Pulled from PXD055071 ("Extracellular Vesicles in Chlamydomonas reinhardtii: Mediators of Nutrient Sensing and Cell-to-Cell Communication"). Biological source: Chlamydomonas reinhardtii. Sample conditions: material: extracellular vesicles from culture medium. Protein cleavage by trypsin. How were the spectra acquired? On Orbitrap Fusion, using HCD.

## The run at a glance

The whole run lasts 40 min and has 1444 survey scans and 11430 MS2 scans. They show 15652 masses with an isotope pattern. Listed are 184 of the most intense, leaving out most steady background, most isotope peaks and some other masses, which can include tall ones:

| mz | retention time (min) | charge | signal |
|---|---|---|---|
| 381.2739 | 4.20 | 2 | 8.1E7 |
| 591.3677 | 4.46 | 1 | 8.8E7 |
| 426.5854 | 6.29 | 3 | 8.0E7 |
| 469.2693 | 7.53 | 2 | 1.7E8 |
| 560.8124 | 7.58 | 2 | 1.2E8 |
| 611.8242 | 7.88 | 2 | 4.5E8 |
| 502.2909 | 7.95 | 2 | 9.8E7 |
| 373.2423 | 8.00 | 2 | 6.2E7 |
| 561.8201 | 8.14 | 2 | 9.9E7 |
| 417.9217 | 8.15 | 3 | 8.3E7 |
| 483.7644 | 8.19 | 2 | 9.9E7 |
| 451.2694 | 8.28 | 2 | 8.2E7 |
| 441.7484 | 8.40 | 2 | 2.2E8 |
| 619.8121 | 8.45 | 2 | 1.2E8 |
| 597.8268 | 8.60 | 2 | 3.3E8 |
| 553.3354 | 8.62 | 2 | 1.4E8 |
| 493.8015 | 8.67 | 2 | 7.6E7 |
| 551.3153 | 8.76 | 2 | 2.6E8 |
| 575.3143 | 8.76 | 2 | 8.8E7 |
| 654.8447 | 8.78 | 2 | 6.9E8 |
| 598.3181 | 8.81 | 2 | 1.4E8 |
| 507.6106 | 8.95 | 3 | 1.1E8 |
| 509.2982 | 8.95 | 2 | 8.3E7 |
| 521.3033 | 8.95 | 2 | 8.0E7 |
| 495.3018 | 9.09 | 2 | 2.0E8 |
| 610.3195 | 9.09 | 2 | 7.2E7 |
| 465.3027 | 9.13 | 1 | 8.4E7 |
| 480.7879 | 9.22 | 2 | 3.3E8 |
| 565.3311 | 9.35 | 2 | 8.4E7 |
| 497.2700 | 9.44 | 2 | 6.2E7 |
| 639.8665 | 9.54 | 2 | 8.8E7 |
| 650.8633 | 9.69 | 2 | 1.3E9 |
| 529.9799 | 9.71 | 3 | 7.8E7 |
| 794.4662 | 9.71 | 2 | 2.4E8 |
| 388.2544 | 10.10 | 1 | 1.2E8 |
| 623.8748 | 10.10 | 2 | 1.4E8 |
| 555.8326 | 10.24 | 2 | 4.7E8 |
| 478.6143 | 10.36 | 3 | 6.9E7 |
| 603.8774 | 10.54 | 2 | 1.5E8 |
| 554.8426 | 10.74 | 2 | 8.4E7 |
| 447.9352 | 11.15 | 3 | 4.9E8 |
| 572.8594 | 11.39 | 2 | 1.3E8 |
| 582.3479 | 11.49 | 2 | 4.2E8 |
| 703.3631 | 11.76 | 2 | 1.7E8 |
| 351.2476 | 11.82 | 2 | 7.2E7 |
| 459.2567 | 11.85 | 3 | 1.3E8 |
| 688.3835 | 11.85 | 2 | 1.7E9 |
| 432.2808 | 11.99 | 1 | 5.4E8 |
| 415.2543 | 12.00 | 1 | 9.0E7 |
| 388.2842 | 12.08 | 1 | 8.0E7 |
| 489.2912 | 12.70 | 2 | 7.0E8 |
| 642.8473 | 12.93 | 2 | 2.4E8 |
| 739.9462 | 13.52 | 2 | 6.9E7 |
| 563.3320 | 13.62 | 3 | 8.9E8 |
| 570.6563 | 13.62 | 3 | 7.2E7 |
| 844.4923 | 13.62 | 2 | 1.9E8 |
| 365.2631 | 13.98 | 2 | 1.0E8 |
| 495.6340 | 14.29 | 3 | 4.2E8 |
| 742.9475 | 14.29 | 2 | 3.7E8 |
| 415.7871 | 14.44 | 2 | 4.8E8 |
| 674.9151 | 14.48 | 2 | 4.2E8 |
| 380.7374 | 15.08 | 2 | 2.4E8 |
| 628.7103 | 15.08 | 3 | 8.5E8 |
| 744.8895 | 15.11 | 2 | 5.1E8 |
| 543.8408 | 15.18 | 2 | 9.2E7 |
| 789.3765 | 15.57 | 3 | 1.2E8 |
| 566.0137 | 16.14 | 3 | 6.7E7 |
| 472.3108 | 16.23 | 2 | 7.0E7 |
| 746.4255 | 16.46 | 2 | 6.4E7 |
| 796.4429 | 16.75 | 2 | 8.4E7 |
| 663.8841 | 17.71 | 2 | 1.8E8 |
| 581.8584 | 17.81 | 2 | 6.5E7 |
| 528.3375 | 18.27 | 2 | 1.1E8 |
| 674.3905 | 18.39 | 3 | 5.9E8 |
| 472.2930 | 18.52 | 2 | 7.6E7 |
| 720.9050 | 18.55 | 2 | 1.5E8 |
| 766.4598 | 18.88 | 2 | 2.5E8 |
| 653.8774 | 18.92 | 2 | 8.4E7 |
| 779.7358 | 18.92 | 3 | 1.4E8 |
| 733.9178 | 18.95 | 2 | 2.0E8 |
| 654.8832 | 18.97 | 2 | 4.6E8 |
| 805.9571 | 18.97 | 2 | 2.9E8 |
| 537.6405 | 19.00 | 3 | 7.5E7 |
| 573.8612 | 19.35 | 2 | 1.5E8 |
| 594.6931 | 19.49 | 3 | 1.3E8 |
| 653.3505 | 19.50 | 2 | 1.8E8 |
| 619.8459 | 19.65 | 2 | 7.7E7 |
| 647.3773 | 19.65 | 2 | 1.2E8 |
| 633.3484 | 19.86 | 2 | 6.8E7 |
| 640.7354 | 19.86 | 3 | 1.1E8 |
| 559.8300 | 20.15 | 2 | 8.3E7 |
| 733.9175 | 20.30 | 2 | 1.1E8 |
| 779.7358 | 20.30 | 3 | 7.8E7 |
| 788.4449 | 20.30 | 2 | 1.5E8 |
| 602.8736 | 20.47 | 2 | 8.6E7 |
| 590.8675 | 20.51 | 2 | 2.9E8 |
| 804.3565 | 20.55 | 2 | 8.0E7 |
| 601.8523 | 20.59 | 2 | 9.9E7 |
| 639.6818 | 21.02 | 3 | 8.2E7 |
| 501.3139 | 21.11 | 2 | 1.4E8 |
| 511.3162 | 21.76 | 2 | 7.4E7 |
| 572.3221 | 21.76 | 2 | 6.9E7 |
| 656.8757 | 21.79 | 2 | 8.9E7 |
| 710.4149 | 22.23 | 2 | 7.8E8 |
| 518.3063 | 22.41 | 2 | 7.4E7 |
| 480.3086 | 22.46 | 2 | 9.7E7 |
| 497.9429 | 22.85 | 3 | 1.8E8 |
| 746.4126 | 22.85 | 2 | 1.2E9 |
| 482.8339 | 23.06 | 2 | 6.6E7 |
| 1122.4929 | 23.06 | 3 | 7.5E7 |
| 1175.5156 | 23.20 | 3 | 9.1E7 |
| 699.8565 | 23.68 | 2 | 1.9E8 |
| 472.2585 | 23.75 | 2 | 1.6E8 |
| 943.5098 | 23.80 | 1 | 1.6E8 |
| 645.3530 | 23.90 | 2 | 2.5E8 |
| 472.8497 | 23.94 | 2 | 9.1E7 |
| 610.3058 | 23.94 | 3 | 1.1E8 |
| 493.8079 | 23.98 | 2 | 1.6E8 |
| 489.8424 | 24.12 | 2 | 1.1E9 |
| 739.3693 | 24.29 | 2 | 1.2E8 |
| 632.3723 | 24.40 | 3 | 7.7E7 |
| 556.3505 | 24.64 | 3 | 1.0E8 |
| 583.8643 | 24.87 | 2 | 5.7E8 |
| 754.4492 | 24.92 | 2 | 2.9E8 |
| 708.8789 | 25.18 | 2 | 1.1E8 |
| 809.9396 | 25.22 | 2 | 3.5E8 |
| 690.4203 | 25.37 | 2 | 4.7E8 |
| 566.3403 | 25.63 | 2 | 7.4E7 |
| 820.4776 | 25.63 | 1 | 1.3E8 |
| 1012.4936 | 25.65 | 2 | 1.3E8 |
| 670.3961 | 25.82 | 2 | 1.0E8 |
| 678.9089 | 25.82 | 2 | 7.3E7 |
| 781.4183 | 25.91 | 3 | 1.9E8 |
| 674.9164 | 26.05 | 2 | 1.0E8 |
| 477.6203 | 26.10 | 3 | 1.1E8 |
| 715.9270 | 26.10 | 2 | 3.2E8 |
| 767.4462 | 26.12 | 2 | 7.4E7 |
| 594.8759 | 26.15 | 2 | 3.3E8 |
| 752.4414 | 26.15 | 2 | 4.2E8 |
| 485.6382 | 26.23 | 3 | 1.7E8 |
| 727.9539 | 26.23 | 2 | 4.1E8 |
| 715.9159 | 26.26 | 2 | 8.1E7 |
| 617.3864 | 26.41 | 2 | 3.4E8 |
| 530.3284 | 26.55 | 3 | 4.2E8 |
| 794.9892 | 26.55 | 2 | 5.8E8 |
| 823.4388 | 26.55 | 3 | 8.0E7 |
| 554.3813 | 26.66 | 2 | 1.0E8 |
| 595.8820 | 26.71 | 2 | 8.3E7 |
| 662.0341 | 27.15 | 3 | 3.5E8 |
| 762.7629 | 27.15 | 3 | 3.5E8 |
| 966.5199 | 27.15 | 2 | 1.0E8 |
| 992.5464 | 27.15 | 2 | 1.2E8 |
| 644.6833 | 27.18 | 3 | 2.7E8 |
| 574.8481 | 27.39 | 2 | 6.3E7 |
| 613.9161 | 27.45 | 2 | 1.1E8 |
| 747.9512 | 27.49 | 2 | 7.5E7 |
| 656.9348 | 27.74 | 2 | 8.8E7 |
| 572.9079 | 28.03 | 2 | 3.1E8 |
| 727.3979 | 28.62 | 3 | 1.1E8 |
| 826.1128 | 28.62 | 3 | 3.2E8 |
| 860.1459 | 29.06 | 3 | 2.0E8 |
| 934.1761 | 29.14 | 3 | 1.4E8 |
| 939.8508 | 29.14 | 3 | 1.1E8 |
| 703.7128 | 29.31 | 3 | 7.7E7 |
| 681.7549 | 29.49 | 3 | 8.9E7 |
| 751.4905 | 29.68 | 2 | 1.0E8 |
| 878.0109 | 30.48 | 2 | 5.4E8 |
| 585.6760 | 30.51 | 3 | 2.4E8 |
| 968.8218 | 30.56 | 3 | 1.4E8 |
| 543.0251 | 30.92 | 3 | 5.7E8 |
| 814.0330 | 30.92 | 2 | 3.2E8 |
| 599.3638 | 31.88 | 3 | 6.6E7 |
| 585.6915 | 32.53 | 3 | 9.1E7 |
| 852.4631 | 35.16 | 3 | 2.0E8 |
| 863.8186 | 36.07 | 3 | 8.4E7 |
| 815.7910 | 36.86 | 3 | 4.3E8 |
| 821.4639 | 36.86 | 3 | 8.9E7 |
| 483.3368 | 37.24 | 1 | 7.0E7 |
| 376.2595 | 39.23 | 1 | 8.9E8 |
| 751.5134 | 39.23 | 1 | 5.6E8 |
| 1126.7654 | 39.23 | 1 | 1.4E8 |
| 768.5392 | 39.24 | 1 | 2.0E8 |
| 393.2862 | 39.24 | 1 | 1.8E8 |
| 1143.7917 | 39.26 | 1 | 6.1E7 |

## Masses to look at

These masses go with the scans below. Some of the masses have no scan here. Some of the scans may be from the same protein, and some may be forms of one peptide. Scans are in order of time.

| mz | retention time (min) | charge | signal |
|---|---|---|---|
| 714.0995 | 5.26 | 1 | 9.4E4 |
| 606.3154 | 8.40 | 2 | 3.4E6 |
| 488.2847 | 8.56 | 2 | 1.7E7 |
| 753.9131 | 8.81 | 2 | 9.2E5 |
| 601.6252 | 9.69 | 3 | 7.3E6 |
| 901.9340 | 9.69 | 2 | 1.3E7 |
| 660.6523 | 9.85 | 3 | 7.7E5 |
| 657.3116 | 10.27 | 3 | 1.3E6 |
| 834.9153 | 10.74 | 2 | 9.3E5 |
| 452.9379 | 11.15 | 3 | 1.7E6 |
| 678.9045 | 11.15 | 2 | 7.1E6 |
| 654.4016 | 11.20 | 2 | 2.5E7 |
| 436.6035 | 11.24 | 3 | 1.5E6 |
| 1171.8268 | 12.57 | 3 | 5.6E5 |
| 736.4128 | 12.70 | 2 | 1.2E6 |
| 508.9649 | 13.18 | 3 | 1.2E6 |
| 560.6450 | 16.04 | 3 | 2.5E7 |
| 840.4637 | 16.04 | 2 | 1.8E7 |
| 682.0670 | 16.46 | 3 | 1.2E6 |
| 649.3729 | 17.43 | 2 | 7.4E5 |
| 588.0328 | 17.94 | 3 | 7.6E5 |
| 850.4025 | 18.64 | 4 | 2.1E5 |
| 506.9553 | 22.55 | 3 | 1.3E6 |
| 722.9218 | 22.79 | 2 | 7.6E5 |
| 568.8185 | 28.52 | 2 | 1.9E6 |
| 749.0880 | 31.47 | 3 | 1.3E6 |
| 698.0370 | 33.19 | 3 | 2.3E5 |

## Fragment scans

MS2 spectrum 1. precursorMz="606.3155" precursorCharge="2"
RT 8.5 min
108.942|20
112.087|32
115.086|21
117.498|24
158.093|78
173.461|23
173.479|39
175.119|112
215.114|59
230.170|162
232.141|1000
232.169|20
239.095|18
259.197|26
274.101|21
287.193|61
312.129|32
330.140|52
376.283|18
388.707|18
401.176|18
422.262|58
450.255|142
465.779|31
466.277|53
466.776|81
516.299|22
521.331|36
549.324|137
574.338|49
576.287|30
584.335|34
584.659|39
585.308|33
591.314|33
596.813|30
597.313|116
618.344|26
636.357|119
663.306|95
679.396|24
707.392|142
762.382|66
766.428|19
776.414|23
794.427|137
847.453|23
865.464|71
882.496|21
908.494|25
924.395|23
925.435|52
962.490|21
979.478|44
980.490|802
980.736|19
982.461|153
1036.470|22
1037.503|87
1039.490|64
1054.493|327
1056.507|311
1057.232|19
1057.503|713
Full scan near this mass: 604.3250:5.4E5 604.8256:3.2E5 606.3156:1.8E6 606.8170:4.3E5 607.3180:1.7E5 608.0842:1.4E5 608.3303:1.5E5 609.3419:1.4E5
Putative peptide: (+229.16)-GYVSASADGR
Conf.: 99%
From: Pherophorin domain-containing protein (CHLRE_02g077550v5, A8IA98)
Fragment matches: {"112.087": "imm(R-NH3)", "158.093": "y_1-NH3", "175.119": "y_1", "215.114": "y_2-NH3", "230.170": "intact tag", "232.141": "y_2", "259.197": "a_1", "274.101": "internal SAD", "287.193": "b_1", "330.140": "y_3-NH3", "401.176": "y_4-NH3", "422.262": "a_2", "450.255": "b_2", "521.331": "a_3", "549.324": "b_3", "597.313": "p-H2O++", "618.344": "b_4-H2O", "636.357": "b_4", "663.306": "y_7", "679.396": "a_5", "707.392": "b_5", "762.382": "y_8", "766.428": "a_6", "776.414": "b_6-H2O", "794.427": "b_6", "847.453": "b_7-H2O", "865.464": "b_7", "925.435": "y_9", "980.490": "b_8", "1037.503": "b_9"}

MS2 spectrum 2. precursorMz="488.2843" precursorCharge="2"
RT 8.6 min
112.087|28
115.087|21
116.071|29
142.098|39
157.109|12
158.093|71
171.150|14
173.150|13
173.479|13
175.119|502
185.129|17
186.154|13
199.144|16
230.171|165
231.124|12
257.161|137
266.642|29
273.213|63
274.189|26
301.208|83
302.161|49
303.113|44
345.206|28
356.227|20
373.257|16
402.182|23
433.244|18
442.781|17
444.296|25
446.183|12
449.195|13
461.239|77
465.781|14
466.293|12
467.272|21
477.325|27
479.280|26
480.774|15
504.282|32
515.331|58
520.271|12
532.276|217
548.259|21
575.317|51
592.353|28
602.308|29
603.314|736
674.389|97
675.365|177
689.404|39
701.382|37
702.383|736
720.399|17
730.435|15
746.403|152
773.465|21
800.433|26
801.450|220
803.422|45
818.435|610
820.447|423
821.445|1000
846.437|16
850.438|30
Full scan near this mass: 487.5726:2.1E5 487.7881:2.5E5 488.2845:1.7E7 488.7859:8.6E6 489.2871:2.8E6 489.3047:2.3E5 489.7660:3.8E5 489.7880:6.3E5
Putative peptide: (+229.16)-AC(+57.02)AAVVR
Conf.: 99%
From: Pherophorin domain-containing protein (CHLRE_02g077550v5, A8IA98)
Fragment matches: {"112.087": "imm(R-NH3)", "157.109": "y_1-H2O", "158.093": "y_1-NH3", "171.150": "internal VV-CO", "175.119": "y_1", "199.144": "internal VV", "230.171": "intact tag", "257.161": "y_2-NH3", "273.213": "a_1", "274.189": "y_2", "301.208": "b_1", "303.113": "internal C(+57.02)AA", "356.227": "y_3-NH3", "373.257": "y_3", "402.182": "internal C(+57.02)AAV", "433.244": "a_2", "444.296": "y_4", "461.239": "b_2", "479.280": "p-H2O++", "504.282": "a_3", "515.331": "y_5", "532.276": "b_3", "575.317": "a_4", "603.314": "b_4", "674.389": "a_5", "675.365": "y_6", "702.383": "b_5", "801.450": "b_6"}

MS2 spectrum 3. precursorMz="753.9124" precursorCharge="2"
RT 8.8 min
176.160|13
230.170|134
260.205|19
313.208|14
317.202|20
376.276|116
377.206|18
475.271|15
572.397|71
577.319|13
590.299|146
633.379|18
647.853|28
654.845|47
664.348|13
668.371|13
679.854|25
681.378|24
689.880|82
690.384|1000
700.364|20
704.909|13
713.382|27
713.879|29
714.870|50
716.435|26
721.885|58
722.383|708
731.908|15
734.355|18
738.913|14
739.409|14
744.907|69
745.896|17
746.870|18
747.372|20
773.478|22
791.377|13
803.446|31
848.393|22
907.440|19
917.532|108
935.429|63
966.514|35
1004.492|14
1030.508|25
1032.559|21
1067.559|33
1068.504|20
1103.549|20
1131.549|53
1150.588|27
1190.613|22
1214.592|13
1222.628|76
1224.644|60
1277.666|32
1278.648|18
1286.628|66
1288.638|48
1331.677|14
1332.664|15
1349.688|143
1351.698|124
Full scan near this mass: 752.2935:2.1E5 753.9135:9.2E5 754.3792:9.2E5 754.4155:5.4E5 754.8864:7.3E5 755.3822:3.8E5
Putative peptide: (+229.16)-SGTDGSGGSPVK(+229.16)
Conf.: 99%
From: Kazal-like domain-containing protein (CHLRE_14g632450v5, A0A2K3CYT0)
Fragment matches: {"230.170": "intact tag", "317.202": "b_1", "376.276": "y_1", "475.271": "b_3", "572.397": "y_3", "590.299": "b_4", "734.355": "b_6", "744.907": "p-H2O++", "773.478": "y_6", "791.377": "b_7", "848.393": "b_8", "917.532": "y_8", "935.429": "b_9", "1032.559": "y_9", "1103.549": "a_11", "1131.549": "b_11", "1190.613": "y_11"}

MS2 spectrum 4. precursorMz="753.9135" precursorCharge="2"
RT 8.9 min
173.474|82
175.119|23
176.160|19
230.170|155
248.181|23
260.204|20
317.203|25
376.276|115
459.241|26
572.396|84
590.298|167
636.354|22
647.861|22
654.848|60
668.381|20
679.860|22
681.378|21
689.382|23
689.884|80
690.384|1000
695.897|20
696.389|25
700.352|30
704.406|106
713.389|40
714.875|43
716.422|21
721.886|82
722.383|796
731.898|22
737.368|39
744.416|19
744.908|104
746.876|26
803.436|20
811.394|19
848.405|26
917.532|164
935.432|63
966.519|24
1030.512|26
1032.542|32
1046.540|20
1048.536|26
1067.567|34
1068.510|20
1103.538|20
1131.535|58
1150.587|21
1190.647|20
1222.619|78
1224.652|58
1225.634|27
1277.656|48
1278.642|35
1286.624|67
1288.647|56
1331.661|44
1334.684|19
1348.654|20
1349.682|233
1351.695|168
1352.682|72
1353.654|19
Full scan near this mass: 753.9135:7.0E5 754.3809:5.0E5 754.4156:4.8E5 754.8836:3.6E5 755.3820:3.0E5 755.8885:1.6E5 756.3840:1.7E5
Same precursor as scan 3 and at about the same time. The peaks in common include that scan's b_4, b_8, b_9, b_11, y_1, y_3, y_8 and y_9.
Putative peptide: (+229.16)-SGTDGSGGSPVK(+229.16)
Conf.: 99%
From: Kazal-like domain-containing protein (CHLRE_14g632450v5, A0A2K3CYT0)
Fragment matches: {"230.170": "intact tag", "317.203": "b_1", "376.276": "y_1", "572.396": "y_3", "590.298": "b_4", "744.908": "p-H2O++", "848.405": "b_8", "917.532": "y_8", "935.432": "b_9", "1032.542": "y_9", "1131.535": "b_11"}

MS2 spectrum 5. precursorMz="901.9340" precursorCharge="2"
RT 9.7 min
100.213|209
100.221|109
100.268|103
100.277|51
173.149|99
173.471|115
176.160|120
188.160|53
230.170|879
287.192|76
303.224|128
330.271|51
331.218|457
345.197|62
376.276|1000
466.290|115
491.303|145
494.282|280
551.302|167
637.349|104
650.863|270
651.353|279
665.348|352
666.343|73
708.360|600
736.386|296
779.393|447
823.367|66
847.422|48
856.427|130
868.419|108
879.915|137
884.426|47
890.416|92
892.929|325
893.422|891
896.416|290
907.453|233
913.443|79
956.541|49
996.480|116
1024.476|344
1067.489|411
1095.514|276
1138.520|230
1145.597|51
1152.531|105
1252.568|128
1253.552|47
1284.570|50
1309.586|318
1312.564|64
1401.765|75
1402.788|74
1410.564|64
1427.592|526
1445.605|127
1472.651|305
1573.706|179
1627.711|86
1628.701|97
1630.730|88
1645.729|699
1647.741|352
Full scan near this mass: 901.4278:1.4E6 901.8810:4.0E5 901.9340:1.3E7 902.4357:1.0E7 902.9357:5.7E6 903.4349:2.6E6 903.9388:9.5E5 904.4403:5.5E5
Putative peptide: (+229.16)-TYGNAC(+57.02)QAGC(+57.02)DK(+229.16)
Conf.: 99%
From: Kazal-like domain-containing protein (CHLRE_14g632450v5, A0A2K3CYT0)
Fragment matches: {"230.170": "intact tag", "303.224": "a_1", "331.218": "b_1", "376.276": "y_1", "466.290": "a_2", "491.303": "y_2", "494.282": "b_2", "551.302": "b_3", "637.349": "a_4", "665.348": "b_4", "708.360": "y_4", "736.386": "b_5", "779.393": "y_5", "868.419": "a_6", "892.929": "p-H2O++", "893.422": "p-NH3++", "896.416": "b_6", "907.453": "y_6", "996.480": "a_7", "1024.476": "b_7", "1067.489": "y_7", "1095.514": "b_8", "1138.520": "y_8", "1152.531": "b_9", "1252.568": "y_9", "1284.570": "a_10", "1309.586": "y_10", "1312.564": "b_10", "1410.564": "b_11-NH3", "1427.592": "b_11", "1472.651": "y_11"}

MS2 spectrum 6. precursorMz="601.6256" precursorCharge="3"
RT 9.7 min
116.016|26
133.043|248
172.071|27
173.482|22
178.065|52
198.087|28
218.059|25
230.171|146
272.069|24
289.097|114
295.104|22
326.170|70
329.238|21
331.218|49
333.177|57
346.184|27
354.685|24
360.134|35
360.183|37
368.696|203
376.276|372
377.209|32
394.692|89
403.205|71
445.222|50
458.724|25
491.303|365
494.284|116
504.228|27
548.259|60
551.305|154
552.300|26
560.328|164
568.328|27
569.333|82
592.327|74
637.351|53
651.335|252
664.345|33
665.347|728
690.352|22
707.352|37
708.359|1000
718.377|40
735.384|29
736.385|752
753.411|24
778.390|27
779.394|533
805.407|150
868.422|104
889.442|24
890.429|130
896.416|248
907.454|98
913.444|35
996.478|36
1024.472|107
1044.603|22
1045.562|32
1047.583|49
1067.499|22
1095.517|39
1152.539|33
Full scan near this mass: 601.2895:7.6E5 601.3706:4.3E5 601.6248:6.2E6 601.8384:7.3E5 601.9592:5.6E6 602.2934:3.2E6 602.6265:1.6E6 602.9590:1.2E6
Same neutral mass as scan 5, at another charge and at about the same time. The peaks in common include scan 5's b_7, b_8, b_9, y_1, y_2, y_4, y_5 and y_6.
Putative peptide: (+229.16)-TYGNAC(+57.02)QAGC(+57.02)DK(+229.16)
Conf.: 99%
From: Kazal-like domain-containing protein (CHLRE_14g632450v5, A0A2K3CYT0)
Fragment matches: {"133.043": "imm(C(cam))", "172.071": "internal GN", "218.059": "internal GC(+57.02)", "230.171": "intact tag", "289.097": "internal C(+57.02)Q", "326.170": "y_3++", "331.218": "b_1", "354.685": "y_4++", "360.134": "internal AC(+57.02)Q", "376.276": "y_1", "445.222": "y_6-H2O++", "491.303": "y_2", "494.284": "b_2", "551.305": "b_3", "637.351": "a_4", "651.335": "y_3", "665.347": "b_4", "690.352": "y_4-H2O", "708.359": "y_4", "718.377": "b_5-H2O", "736.385": "b_5", "779.394": "y_5", "868.422": "a_6", "889.442": "y_6-H2O", "890.429": "y_6-NH3", "896.416": "b_6", "907.454": "y_6", "996.478": "a_7", "1024.472": "b_7", "1095.517": "b_8", "1152.539": "b_9"}

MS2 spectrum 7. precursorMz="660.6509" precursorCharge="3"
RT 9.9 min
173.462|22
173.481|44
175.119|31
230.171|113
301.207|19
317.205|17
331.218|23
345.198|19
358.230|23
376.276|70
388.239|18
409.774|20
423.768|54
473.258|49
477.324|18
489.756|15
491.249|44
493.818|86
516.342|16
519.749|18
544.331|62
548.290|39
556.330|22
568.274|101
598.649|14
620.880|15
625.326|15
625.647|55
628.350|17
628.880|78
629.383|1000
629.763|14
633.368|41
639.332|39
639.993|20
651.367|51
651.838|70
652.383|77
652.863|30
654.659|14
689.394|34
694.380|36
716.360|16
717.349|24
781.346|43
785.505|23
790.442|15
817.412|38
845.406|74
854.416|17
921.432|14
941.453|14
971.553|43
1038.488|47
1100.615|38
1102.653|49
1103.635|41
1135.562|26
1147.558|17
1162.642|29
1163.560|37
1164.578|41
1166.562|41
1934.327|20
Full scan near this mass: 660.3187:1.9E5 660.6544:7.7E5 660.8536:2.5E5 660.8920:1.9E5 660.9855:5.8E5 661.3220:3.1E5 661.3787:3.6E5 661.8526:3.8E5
Putative peptide: (+229.16)-TC(+57.02)PQQ(+0.98)PPSC(+57.02)GC(+57.02)TK(+229.16)
Conf.: 55%
Alternatives: (+229.16)-TC(+57.02)PQ(+0.98)QPPSC(+57.02)GC(+57.02)TK(+229.16), probability 30%
From: Kazal-like domain-containing protein (CHLRE_14g632450v5, A0A2K3CYT0)
Fragment matches, taking the likeliest candidate: {"230.171": "intact tag", "331.218": "b_1", "376.276": "y_1", "477.324": "y_2", "491.249": "b_2", "519.749": "y_7++", "568.274": "y_8++", "654.659": "p-H2O+++", "694.380": "y_4", "716.360": "b_4", "817.412": "a_5", "845.406": "b_5", "854.416": "y_5", "941.453": "y_6", "1038.488": "y_7", "1135.562": "y_8"}

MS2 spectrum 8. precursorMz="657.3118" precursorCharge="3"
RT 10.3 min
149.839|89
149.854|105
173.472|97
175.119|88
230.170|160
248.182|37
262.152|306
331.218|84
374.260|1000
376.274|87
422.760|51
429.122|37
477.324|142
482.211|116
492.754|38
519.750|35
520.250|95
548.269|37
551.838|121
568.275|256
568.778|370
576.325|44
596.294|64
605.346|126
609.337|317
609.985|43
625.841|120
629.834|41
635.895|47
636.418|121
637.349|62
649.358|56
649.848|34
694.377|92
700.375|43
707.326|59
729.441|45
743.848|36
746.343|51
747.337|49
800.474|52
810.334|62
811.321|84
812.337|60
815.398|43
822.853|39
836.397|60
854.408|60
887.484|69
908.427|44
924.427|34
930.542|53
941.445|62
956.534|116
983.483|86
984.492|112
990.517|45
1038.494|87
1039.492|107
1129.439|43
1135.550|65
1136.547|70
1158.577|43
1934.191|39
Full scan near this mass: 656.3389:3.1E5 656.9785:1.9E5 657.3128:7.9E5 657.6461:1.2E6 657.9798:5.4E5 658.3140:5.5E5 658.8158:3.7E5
Putative peptide: (+229.16)-TC(+47.98)PQQPPSC(+57.02)GC(+57.02)TK(+229.16)
Conf.: 90%
From: Kazal-like domain-containing protein (CHLRE_14g632450v5, A0A2K3CYT0)
Fragment matches: {"230.170": "intact tag", "331.218": "b_1", "376.274": "y_1", "477.324": "y_2", "482.211": "b_2", "519.750": "y_7++", "568.275": "y_8++", "637.349": "y_3", "694.377": "y_4", "707.326": "b_4", "836.397": "y_5-H2O", "854.408": "y_5", "924.427": "y_6-NH3", "941.445": "y_6", "1038.494": "y_7", "1039.492": "y_7 M+1", "1135.550": "y_8", "1136.547": "y_8 M+1"}

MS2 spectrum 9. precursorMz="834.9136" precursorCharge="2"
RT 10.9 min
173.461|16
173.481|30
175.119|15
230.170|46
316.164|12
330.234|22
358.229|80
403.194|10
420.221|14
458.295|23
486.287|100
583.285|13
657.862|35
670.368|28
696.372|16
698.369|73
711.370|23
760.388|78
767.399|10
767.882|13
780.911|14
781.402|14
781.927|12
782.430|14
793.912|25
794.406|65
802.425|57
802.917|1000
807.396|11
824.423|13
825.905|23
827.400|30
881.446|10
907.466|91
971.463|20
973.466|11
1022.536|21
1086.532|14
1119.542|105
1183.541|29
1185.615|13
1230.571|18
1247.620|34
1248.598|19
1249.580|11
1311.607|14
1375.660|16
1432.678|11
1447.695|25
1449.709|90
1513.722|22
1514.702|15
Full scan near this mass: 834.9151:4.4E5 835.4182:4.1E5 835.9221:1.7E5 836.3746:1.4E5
Putative peptide: (+229.16)-QQPDM(+15.99)QLYSTGR
Conf.: 99%
From: Protein-tyrosine sulfotransferase (CHLRE_09g390350v5, A0A2K3DDK1)
Fragment matches: {"175.119": "y_1", "230.170": "intact tag", "316.164": "y_3-NH3", "330.234": "a_1", "358.229": "b_1", "403.194": "y_4-NH3", "420.221": "y_4", "458.295": "a_2", "486.287": "b_2", "583.285": "y_5", "696.372": "y_6", "698.369": "b_4", "781.402": "b_5-CH4SO", "802.917": "p-CH4SO++", "807.396": "y_7-NH3", "824.423": "y_7", "825.905": "p-H2O++", "827.400": "b_5-H2O", "907.466": "y_8-CH4SO", "971.463": "y_8", "973.466": "b_6", "1086.532": "b_7", "1119.542": "y_10-CH4SO", "1183.541": "y_10", "1185.615": "b_8-CH4SO", "1311.607": "y_11"}

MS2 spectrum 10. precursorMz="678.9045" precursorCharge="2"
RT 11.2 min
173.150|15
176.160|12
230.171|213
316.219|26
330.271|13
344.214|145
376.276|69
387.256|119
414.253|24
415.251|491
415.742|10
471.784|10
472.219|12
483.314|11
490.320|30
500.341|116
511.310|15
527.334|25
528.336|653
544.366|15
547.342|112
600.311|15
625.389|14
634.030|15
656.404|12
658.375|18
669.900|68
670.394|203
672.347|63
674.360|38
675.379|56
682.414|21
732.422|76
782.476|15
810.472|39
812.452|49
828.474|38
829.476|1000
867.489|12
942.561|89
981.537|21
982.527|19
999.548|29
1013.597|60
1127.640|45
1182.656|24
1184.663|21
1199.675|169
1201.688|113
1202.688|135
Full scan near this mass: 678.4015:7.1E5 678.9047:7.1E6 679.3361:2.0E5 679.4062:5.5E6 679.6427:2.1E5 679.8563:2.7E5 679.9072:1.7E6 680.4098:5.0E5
Putative peptide: (+229.16)-NALPGQGNK(+229.16)
Conf.: 99%
From: Pherophorin domain-containing protein (CHLRE_02g077550v5, A8IA98)
Fragment matches: {"230.171": "intact tag", "316.219": "a_1", "344.214": "b_1", "376.276": "y_1", "387.256": "a_2", "415.251": "b_2", "471.784": "y_7++", "490.320": "y_2", "500.341": "a_3", "511.310": "b_3-NH3", "528.336": "b_3", "547.342": "y_3", "625.389": "b_4", "658.375": "y_4-NH3", "669.900": "p-H2O++", "670.394": "p-NH3++", "682.414": "b_5", "732.422": "y_5", "782.476": "a_6", "810.472": "b_6", "812.452": "y_6-NH3", "829.476": "y_6", "867.489": "b_7", "942.561": "y_7", "981.537": "b_8", "1013.597": "y_8"}

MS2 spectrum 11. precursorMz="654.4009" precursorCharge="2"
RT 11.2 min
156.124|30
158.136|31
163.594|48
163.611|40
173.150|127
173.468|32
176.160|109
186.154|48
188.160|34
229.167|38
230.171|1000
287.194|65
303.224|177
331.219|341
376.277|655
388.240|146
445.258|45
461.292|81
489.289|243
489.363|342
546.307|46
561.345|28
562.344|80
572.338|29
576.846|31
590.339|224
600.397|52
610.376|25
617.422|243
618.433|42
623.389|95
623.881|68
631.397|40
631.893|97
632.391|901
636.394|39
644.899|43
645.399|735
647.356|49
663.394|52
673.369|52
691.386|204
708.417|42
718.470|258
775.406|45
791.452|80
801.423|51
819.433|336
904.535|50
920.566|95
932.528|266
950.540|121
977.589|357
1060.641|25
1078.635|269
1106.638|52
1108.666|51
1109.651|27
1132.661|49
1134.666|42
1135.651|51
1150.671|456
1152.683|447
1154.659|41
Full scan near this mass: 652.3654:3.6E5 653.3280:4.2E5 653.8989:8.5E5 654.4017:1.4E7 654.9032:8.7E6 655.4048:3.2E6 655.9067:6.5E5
Putative peptide: (+229.16)-TGTTTQLK(+229.16)
Conf.: 99%
From: FAS1 domain-containing protein (CHLRE_12g492700v5, A0A2K3D1W1)
Fragment matches: {"230.171": "intact tag", "303.224": "a_1", "331.219": "b_1", "376.277": "y_1", "388.240": "b_2", "461.292": "a_3", "489.289": "b_3", "489.363": "y_2", "562.344": "a_4", "590.339": "b_4", "600.397": "y_3-NH3", "617.422": "y_3", "645.399": "p-H2O++", "663.394": "a_5", "673.369": "b_5-H2O", "691.386": "b_5", "718.470": "y_4", "904.535": "a_7", "920.566": "y_6", "932.528": "b_7", "977.589": "y_7"}

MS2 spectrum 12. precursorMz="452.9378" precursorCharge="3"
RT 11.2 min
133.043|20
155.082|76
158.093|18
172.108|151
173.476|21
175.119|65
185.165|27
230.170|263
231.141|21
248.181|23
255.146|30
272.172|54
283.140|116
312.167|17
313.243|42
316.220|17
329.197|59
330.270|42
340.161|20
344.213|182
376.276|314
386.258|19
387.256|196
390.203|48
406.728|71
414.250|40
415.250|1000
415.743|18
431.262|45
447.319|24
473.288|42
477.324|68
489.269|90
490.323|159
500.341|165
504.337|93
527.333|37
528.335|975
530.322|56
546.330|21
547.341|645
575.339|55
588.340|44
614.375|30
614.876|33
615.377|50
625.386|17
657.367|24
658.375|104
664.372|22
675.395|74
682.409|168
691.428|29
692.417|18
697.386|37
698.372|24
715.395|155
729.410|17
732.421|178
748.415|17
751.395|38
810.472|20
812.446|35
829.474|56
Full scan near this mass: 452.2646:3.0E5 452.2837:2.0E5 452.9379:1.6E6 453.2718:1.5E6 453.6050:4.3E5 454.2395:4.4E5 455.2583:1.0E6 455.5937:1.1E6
The same neutral mass as scan 10, at another charge and at about the same time. Recurring here: scan 10's b_4, b_5, b_6, y_1, y_2, y_3, y_5 and y_6.
Putative peptide: (+229.16)-NALPGQGNK(+229.16)
Conf.: 99%
From: Pherophorin domain-containing protein (CHLRE_02g077550v5, A8IA98)
Fragment matches: {"155.082": "internal PG", "230.170": "intact tag", "283.140": "internal PGQ", "316.220": "a_1", "340.161": "internal PGQG", "344.213": "b_1", "376.276": "y_1", "387.256": "a_2", "406.728": "y_6-NH3++", "415.250": "b_2", "473.288": "y_2-NH3", "490.323": "y_2", "500.341": "a_3", "528.335": "b_3", "547.341": "y_3", "625.386": "b_4", "658.375": "y_4-NH3", "675.395": "y_4", "682.409": "b_5", "715.395": "y_5-NH3", "732.421": "y_5", "810.472": "b_6", "812.446": "y_6-NH3", "829.474": "y_6"}

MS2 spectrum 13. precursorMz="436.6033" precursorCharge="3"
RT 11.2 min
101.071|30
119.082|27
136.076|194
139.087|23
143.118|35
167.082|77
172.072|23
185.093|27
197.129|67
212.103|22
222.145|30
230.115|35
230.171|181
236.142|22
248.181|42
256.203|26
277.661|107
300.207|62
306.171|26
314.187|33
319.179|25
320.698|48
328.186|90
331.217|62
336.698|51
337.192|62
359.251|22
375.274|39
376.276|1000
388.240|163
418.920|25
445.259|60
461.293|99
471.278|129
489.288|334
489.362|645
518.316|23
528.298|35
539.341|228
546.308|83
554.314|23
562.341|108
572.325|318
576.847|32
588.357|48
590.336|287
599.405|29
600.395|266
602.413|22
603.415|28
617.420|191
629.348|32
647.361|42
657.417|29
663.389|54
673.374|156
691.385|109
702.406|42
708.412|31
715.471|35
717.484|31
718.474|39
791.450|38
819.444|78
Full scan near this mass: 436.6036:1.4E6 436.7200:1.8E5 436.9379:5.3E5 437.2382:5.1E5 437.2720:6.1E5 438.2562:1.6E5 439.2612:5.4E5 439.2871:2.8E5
Same neutral mass as scan 11, in a different charge state and at about the same time. The peaks in common include scan 11's b_2, b_3, b_4, b_5, y_1, y_2, y_3 and y_4.
Putative peptide: (+229.16)-TGTTTQLK(+229.16)
Conf.: 99%
From: FAS1 domain-containing protein (CHLRE_12g492700v5, A0A2K3D1W1)
Fragment matches: {"101.071": "imm(Q)", "212.103": "internal TQ-H2O", "230.115": "internal TQ", "230.171": "intact tag", "331.217": "b_1", "359.251": "y_1-NH3", "376.276": "y_1", "388.240": "b_2", "461.293": "a_3", "471.278": "b_3-H2O", "489.288": "b_3", "489.362": "y_2", "562.341": "a_4", "572.325": "b_4-H2O", "590.336": "b_4", "600.395": "y_3-NH3", "617.420": "y_3", "663.389": "a_5", "673.374": "b_5-H2O", "691.385": "b_5", "718.474": "y_4", "791.450": "a_6", "819.444": "b_6"}

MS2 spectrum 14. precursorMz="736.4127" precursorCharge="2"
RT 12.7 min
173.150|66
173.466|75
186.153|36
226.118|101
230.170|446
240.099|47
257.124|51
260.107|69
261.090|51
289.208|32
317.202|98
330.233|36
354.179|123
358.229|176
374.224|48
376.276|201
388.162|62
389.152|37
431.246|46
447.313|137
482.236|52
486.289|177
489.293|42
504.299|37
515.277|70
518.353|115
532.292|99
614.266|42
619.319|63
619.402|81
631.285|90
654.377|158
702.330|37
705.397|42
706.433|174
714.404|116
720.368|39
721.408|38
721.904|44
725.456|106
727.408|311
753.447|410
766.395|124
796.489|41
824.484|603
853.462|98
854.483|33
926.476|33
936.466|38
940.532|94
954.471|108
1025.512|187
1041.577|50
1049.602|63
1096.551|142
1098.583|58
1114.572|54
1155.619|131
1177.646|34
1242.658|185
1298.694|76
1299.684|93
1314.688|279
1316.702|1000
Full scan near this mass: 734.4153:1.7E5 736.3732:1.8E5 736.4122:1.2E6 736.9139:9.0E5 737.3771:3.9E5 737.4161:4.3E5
Putative peptide: (+229.16)-SGGTSFSTAAK(+229.16)
Conf.: 99%
From: Protein-tyrosine sulfotransferase (CHLRE_09g390350v5, A0A2K3DDK1)
Fragment matches: {"230.170": "intact tag", "289.208": "a_1", "317.202": "b_1", "374.224": "b_2", "376.276": "y_1", "431.246": "b_3", "447.313": "y_2", "504.299": "a_4", "518.353": "y_3", "532.292": "b_4", "619.319": "b_5", "619.402": "y_4", "706.433": "y_5", "727.408": "p-H2O++", "766.395": "b_6", "926.476": "a_8", "936.466": "b_8-H2O", "940.532": "y_7", "954.471": "b_8", "1025.512": "b_9", "1041.577": "y_8", "1096.551": "b_10", "1155.619": "y_10"}

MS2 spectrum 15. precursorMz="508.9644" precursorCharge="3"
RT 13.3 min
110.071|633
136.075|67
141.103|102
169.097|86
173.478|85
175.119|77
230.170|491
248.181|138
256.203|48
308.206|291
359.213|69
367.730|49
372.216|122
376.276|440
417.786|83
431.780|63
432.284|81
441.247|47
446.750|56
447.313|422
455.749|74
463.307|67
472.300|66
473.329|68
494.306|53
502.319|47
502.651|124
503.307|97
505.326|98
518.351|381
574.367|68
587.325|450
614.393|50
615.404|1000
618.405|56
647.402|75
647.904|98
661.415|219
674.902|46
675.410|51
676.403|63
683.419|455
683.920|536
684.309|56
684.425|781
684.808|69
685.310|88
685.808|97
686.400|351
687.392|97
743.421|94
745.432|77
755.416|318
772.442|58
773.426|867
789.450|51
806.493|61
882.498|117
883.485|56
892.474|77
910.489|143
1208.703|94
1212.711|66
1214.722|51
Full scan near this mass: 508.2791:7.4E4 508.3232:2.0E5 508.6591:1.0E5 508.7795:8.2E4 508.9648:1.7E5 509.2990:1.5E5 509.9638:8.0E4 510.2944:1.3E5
Putative peptide: (+229.16)-EIDVSHPAAK(+229.16)
Conf.: 99%
From: T-complex protein 1 subunit gamma (CHLRE_10g443250v5, A8II42)
Fragment matches: {"110.071": "imm(H)", "141.103": "internal PA-CO", "169.097": "internal PA", "230.170": "intact tag", "308.206": "y_4++", "359.213": "b_1", "376.276": "y_1", "447.313": "y_2", "455.749": "b_6++", "472.300": "b_2", "518.351": "y_3", "587.325": "b_3", "615.404": "y_4", "686.400": "b_4", "745.432": "a_5", "755.416": "b_5-H2O", "773.426": "b_5", "892.474": "b_6-H2O", "910.489": "b_6"}

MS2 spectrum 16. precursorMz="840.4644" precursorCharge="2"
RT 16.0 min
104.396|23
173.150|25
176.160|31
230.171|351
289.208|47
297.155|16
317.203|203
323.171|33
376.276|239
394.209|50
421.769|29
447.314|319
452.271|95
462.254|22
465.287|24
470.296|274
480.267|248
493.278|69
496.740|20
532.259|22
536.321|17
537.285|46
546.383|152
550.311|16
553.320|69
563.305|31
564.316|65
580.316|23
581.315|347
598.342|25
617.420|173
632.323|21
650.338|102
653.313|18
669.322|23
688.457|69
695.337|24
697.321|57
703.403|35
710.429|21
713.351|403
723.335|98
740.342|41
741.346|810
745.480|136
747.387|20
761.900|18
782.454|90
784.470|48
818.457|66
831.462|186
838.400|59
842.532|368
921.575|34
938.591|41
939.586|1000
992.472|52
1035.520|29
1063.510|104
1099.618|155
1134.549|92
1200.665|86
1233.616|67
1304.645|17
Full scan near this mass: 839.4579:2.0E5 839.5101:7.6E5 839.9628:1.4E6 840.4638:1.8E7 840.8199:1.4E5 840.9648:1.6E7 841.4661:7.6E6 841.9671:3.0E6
Putative peptide: (+229.16)-SYTC(+57.02)PPGAAVAK(+229.16)
Conf.: 99%
From: Kazal-like domain-containing protein (CHLRE_14g632450v5, A0A2K3CYT0)
Fragment matches: {"230.171": "intact tag", "289.208": "a_1", "297.155": "internal PGAA", "317.203": "b_1", "323.171": "internal PPGA", "376.276": "y_1", "394.209": "internal PPGAA", "421.769": "y_7++", "447.314": "y_2", "452.271": "a_2", "462.254": "b_2-H2O", "470.296": "y_8++", "480.267": "b_2", "493.278": "internal PPGAAV", "546.383": "y_3", "550.311": "y_9++", "553.320": "a_3", "563.305": "b_3-H2O", "581.315": "b_3", "617.420": "y_4", "688.457": "y_5", "713.351": "a_4", "723.335": "b_4-H2O", "741.346": "b_4", "745.480": "y_6", "831.462": "p-H2O++", "838.400": "b_5", "842.532": "y_7", "939.586": "y_8", "992.472": "b_7", "1035.520": "a_8", "1063.510": "b_8", "1099.618": "y_9", "1134.549": "b_9", "1200.665": "y_10", "1233.616": "b_10", "1304.645": "b_11"}

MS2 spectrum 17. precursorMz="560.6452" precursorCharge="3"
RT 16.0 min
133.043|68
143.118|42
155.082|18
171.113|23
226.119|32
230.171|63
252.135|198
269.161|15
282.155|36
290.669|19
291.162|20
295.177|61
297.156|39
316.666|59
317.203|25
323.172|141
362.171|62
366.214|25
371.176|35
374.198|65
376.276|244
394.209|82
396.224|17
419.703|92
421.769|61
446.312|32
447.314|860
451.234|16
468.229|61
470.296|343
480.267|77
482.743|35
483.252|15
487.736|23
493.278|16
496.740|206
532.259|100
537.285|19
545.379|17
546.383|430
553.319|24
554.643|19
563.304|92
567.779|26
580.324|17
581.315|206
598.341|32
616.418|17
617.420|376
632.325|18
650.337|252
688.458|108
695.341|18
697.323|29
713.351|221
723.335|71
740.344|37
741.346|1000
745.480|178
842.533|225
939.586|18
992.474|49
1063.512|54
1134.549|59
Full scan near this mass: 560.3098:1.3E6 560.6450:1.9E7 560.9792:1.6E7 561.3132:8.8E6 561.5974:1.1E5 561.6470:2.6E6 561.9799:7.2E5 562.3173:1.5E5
The same neutral mass as scan 16, at another charge and at about the same time. Recurring here: scan 16's y_3, y_4, y_5, y_6, y_7, y_7++, y_8 and y_8++.
Putative peptide: (+229.16)-SYTC(+57.02)PPGAAVAK(+229.16)
Conf.: 99%
From: Kazal-like domain-containing protein (CHLRE_14g632450v5, A0A2K3CYT0)
Fragment matches: {"133.043": "imm(C(cam))", "143.118": "internal AV-CO", "155.082": "internal PG", "171.113": "internal AV", "226.119": "internal PGA", "230.171": "intact tag", "252.135": "internal PPG", "297.156": "internal PGAA", "317.203": "b_1", "323.172": "internal PPGA", "376.276": "y_1", "394.209": "internal PPGAA", "396.224": "internal PGAAV", "421.769": "y_7++", "447.314": "y_2", "470.296": "y_8++", "480.267": "b_2", "493.278": "internal PPGAAV", "546.383": "y_3", "553.319": "a_3", "554.643": "p-H2O+++", "563.304": "b_3-H2O", "581.315": "b_3", "617.420": "y_4", "688.458": "y_5", "713.351": "a_4", "723.335": "b_4-H2O", "741.346": "b_4", "745.480": "y_6", "842.533": "y_7", "939.586": "y_8", "992.474": "b_7", "1063.512": "b_8", "1134.549": "b_9"}

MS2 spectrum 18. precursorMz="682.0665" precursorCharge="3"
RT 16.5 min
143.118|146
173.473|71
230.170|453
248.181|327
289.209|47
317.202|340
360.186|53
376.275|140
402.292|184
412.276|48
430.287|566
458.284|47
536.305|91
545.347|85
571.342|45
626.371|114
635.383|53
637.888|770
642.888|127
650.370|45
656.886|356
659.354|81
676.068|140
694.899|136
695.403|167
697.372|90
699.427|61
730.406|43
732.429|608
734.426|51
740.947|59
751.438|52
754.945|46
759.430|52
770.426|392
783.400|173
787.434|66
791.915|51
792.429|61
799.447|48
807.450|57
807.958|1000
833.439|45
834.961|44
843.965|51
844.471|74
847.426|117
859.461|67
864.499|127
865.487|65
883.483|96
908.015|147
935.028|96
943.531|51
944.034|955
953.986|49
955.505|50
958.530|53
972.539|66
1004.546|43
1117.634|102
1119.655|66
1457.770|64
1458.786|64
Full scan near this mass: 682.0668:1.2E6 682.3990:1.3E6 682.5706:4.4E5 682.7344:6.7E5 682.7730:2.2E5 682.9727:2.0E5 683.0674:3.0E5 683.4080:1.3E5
Putative peptide: (+229.16)-SIPGADGQK(+229.16)PVC(+57.02)K(+229.16)
Conf.: 99%
From: Kazal-like domain-containing protein (CHLRE_14g632450v5, A0A2K3CYT0)
Fragment matches: {"230.170": "intact tag", "289.209": "a_1", "317.202": "b_1", "376.275": "y_1", "402.292": "a_2", "412.276": "b_2-H2O", "430.287": "b_2", "536.305": "y_2", "545.347": "y_5++", "637.888": "y_7++", "656.886": "b_9++", "676.068": "p-H2O+++", "695.403": "y_8++", "732.429": "y_4", "754.945": "b_11++", "759.430": "y_10++", "770.426": "b_6", "799.447": "y_11-NH3++", "807.958": "y_11++", "834.961": "b_12++", "864.499": "y_12++", "955.505": "b_8"}

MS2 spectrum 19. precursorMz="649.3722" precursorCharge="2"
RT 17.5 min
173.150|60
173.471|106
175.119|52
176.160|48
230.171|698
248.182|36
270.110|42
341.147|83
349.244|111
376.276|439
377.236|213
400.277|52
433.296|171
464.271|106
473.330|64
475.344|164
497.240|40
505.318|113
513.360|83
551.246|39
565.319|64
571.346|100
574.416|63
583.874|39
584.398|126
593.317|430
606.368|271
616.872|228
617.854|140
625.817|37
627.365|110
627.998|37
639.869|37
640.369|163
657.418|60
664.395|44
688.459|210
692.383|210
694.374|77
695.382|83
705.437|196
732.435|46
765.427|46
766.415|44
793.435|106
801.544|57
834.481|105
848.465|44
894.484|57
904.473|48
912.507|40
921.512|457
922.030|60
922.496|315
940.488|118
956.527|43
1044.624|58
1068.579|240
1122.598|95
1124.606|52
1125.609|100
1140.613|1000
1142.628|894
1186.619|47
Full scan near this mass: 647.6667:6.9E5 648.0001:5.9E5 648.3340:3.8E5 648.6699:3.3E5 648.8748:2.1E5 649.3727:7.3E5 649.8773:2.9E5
Putative peptide: (+229.16)-FSEVTEK(+229.16)
Conf.: 90%
From: Peptidase M11 gametolysin domain-containing protein (CHLRE_14g621700v5, A0A2K3CY12)
Fragment matches: {"230.171": "intact tag", "349.244": "a_1", "376.276": "y_1", "377.236": "b_1", "464.271": "b_2", "505.318": "y_2", "565.319": "a_3", "593.317": "b_3", "606.368": "y_3", "640.369": "p-H2O++", "692.383": "b_4", "705.437": "y_4", "793.435": "b_5", "834.481": "y_5", "904.473": "b_6-H2O", "921.512": "y_6"}

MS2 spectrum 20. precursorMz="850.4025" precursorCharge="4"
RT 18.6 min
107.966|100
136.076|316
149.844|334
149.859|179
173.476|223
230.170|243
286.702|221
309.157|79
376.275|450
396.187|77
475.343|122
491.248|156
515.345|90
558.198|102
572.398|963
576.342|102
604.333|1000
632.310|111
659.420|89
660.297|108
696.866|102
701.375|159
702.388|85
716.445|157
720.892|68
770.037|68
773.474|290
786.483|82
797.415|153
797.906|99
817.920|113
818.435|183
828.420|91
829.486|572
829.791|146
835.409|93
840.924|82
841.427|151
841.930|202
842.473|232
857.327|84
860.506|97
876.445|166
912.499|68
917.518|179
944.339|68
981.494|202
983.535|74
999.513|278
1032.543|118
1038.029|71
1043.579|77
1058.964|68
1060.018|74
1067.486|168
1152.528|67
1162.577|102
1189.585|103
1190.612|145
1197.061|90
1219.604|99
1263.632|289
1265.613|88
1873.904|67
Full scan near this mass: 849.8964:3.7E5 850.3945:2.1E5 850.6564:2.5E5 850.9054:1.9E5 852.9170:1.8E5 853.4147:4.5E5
Putative peptide: (+229.16)-C(+57.02)TLPPGGSYTPGAC(+57.02)GDGGGQSGTDGSGGSPVK(+229.16) picked at isotope +2
Conf.: 98%
From: Kazal-like domain-containing protein (CHLRE_14g632450v5, A0A2K3CYT0)
Fragment matches: {"136.076": "imm(Y)", "230.170": "intact tag", "286.702": "y_3++", "309.157": "internal PPGG", "376.275": "y_1", "396.187": "internal PPGGS", "475.343": "y_2", "491.248": "b_2", "558.198": "internal PGAC(+57.02)GD", "572.398": "y_3", "576.342": "a_3", "604.333": "b_3", "659.420": "y_4", "701.375": "b_4", "716.445": "y_5", "773.474": "y_6", "860.506": "y_7", "912.499": "b_7", "917.518": "y_8", "981.494": "b_8-H2O", "999.513": "b_8", "1032.543": "y_9", "1058.964": "y_22-NH3++", "1067.486": "y_22++", "1162.577": "b_9", "1190.612": "y_11", "1263.632": "b_10"}

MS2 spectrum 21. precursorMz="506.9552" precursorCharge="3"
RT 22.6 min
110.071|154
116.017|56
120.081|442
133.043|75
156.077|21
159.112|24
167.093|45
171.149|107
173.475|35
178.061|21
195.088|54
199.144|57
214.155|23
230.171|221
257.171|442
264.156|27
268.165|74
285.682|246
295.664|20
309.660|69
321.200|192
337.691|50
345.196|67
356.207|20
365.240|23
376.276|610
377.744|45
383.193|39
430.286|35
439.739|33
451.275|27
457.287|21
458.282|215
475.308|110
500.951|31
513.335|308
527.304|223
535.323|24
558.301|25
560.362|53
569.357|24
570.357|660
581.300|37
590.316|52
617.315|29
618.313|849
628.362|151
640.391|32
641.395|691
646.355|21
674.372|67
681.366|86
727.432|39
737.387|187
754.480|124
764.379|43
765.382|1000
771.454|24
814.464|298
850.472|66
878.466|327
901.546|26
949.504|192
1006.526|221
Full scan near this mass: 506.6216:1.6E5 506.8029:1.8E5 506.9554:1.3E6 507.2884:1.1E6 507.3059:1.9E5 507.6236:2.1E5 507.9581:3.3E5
Putative peptide: (+229.16)-DIC(+57.02)FLAGHK(+229.16)
Conf.: 99%
From: Kazal-like domain-containing protein (CHLRE_14g632450v5, A0A2K3CYT0)
Fragment matches: {"110.071": "imm(H)", "120.081": "imm(F)", "133.043": "imm(C(cam))", "167.093": "internal GH-CO", "195.088": "internal GH", "230.171": "intact tag", "257.171": "y_2++", "285.682": "y_3++", "321.200": "y_4++", "345.196": "b_1", "376.276": "y_1", "377.744": "y_5++", "430.286": "a_2", "451.275": "y_6++", "458.282": "b_2", "500.951": "p-H2O+++", "513.335": "y_2", "570.357": "y_3", "590.316": "a_3", "618.313": "b_3", "641.395": "y_4", "737.387": "a_4", "754.480": "y_5", "765.382": "b_4", "850.472": "a_5", "878.466": "b_5", "901.546": "y_6", "949.504": "b_6", "1006.526": "b_7"}

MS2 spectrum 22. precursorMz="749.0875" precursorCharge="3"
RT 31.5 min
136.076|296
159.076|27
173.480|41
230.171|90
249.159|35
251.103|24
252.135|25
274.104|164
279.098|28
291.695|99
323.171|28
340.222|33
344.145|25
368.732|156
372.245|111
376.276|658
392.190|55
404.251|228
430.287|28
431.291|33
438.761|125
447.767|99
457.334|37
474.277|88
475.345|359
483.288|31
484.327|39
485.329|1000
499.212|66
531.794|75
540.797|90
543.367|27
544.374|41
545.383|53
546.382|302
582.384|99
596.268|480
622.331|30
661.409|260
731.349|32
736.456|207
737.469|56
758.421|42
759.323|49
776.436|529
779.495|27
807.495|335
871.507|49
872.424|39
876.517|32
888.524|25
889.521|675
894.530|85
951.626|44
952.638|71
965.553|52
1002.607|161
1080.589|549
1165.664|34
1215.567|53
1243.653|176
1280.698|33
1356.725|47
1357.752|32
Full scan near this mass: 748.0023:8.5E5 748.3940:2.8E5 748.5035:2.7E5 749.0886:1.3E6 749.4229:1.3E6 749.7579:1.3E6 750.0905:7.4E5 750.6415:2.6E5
Putative peptide: (+229.16)-AALPPGASADYILDDAVK(+229.16)
Conf.: 99%
From: Protein-tyrosine sulfotransferase (CHLRE_09g390350v5, A0A2K3DDK1)
Fragment matches: {"136.076": "imm(Y)", "159.076": "internal AS", "230.171": "intact tag", "251.103": "internal DY-CO", "252.135": "internal PPG", "274.104": "internal SAD", "279.098": "internal DY", "323.171": "internal PPGA", "344.145": "internal LDD", "372.245": "b_2", "376.276": "y_1", "457.334": "a_3", "475.345": "y_2", "485.329": "b_3", "499.212": "internal PGASAD", "546.382": "y_3", "582.384": "b_4", "661.409": "y_4", "736.456": "b_6", "758.421": "y_5-H2O", "776.436": "y_5", "779.495": "a_7", "807.495": "b_7", "871.507": "y_6-H2O", "876.517": "b_8-H2O", "889.521": "y_6", "894.530": "b_8", "1002.607": "y_7", "1080.589": "b_10", "1165.664": "y_8", "1243.653": "b_11", "1280.698": "y_9", "1356.725": "b_12"}

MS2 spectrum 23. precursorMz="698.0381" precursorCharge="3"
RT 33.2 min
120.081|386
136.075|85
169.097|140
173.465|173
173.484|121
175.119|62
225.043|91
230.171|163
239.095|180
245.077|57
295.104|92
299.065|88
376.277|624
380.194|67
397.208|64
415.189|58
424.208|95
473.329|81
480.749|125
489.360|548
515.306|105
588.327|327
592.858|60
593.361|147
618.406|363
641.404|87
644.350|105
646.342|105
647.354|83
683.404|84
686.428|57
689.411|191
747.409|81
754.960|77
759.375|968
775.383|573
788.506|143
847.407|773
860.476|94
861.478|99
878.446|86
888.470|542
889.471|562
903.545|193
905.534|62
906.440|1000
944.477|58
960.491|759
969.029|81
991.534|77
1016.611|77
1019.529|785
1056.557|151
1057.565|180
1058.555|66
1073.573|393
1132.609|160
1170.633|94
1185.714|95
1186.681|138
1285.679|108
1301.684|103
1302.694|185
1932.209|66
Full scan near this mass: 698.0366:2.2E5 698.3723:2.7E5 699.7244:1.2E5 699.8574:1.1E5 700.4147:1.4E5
Putative peptide: (+229.16)-EGVEDFLILSGDHLYR
Conf.: 99%
From: Glucose-1-phosphate adenylyltransferase (STA6, Q9LLL6)
Fragment matches: {"120.081": "imm(F)", "136.075": "imm(Y)", "175.119": "y_1", "230.171": "intact tag", "245.077": "internal ED", "424.208": "y_7++", "480.749": "y_8++", "515.306": "b_3", "588.327": "y_4", "644.350": "b_4", "759.375": "b_5", "847.407": "y_7", "878.446": "a_6", "906.440": "b_6", "960.491": "y_8", "991.534": "a_7", "1019.529": "b_7", "1056.557": "y_9-NH3", "1057.565": "y_9-NH3 M+1", "1073.573": "y_9", "1132.609": "b_8"}

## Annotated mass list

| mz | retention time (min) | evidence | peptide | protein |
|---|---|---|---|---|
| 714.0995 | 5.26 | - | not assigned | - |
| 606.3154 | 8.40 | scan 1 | (+229.16)-GYVSASADGR | Pherophorin domain-containing protein (A8IA98) |
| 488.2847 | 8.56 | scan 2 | (+229.16)-AC(+57.02)AAVVR | Pherophorin domain-containing protein (A8IA98) |
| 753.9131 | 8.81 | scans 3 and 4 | (+229.16)-SGTDGSGGSPVK(+229.16) | Kazal-like domain-containing protein (A0A2K3CYT0) |
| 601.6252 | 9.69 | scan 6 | (+229.16)-TYGNAC(+57.02)QAGC(+57.02)DK(+229.16) | Kazal-like domain-containing protein (A0A2K3CYT0) |
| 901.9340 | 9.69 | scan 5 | (+229.16)-TYGNAC(+57.02)QAGC(+57.02)DK(+229.16) | Kazal-like domain-containing protein (A0A2K3CYT0) |
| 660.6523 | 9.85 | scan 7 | (+229.16)-TC(+57.02)PQQ(+0.98)PPSC(+57.02)GC(+57.02)TK(+229.16) (uncertain) | Kazal-like domain-containing protein (A0A2K3CYT0) |
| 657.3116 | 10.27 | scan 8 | (+229.16)-TC(+47.98)PQQPPSC(+57.02)GC(+57.02)TK(+229.16) | Kazal-like domain-containing protein (A0A2K3CYT0) |
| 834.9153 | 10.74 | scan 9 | (+229.16)-QQPDM(+15.99)QLYSTGR | Protein-tyrosine sulfotransferase (A0A2K3DDK1) |
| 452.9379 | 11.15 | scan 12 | (+229.16)-NALPGQGNK(+229.16) | Pherophorin domain-containing protein (A8IA98) |
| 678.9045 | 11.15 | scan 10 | (+229.16)-NALPGQGNK(+229.16) | Pherophorin domain-containing protein (A8IA98) |
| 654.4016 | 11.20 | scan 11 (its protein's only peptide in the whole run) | (+229.16)-TGTTTQLK(+229.16) | FAS1 domain-containing protein (A0A2K3D1W1) (rests on one peptide) |
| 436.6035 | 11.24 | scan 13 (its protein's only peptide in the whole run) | (+229.16)-TGTTTQLK(+229.16) | FAS1 domain-containing protein (A0A2K3D1W1) (rests on one peptide) |
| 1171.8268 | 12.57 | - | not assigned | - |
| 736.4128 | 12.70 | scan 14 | (+229.16)-SGGTSFSTAAK(+229.16) | Protein-tyrosine sulfotransferase (A0A2K3DDK1) |
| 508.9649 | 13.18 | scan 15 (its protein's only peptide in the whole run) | (+229.16)-EIDVSHPAAK(+229.16) | T-complex protein 1 subunit gamma (A8II42) (rests on one peptide) |
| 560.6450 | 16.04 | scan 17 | (+229.16)-SYTC(+57.02)PPGAAVAK(+229.16) | Kazal-like domain-containing protein (A0A2K3CYT0) |
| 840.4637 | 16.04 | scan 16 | (+229.16)-SYTC(+57.02)PPGAAVAK(+229.16) | Kazal-like domain-containing protein (A0A2K3CYT0) |
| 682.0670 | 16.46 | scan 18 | (+229.16)-SIPGADGQK(+229.16)PVC(+57.02)K(+229.16) | Kazal-like domain-containing protein (A0A2K3CYT0) |
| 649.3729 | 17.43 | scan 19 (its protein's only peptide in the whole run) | (+229.16)-FSEVTEK(+229.16) | Peptidase M11 gametolysin domain-containing protein (A0A2K3CY12) (rests on one peptide) |
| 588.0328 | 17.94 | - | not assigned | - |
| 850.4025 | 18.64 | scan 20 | (+229.16)-C(+57.02)TLPPGGSYTPGAC(+57.02)GDGGGQSGTDGSGGSPVK(+229.16) picked at isotope +2 | Kazal-like domain-containing protein (A0A2K3CYT0) |
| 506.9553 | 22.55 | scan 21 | (+229.16)-DIC(+57.02)FLAGHK(+229.16) | Kazal-like domain-containing protein (A0A2K3CYT0) |
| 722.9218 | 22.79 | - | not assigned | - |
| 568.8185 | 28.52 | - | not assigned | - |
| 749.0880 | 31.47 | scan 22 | (+229.16)-AALPPGASADYILDDAVK(+229.16) | Protein-tyrosine sulfotransferase (A0A2K3DDK1) |
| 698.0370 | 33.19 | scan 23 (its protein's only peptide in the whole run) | (+229.16)-EGVEDFLILSGDHLYR | STA6 (rests on one peptide) |

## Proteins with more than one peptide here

- Scans 1, 2, 10 and 12: 3 peptides of Pherophorin domain-containing protein (CHLRE_02g077550v5, A8IA98). These scans cover residues 526-541 and 714-723 of its 825 residues.
- Scans 3, 4, 5, 6, 7, 8, 16, 17, 18, 20 and 21: 7 peptides of Kazal-like domain-containing protein (CHLRE_14g632450v5, A0A2K3CYT0). These scans cover residues 35-46, 225-237, 659-690, 754-766, 831-842 and 986-994 of its 1054 residues.
- Scans 9, 14 and 22: 3 peptides of Protein-tyrosine sulfotransferase (CHLRE_09g390350v5, A0A2K3DDK1). These scans cover residues 26-43, 169-179 and 432-443 of its 676 residues.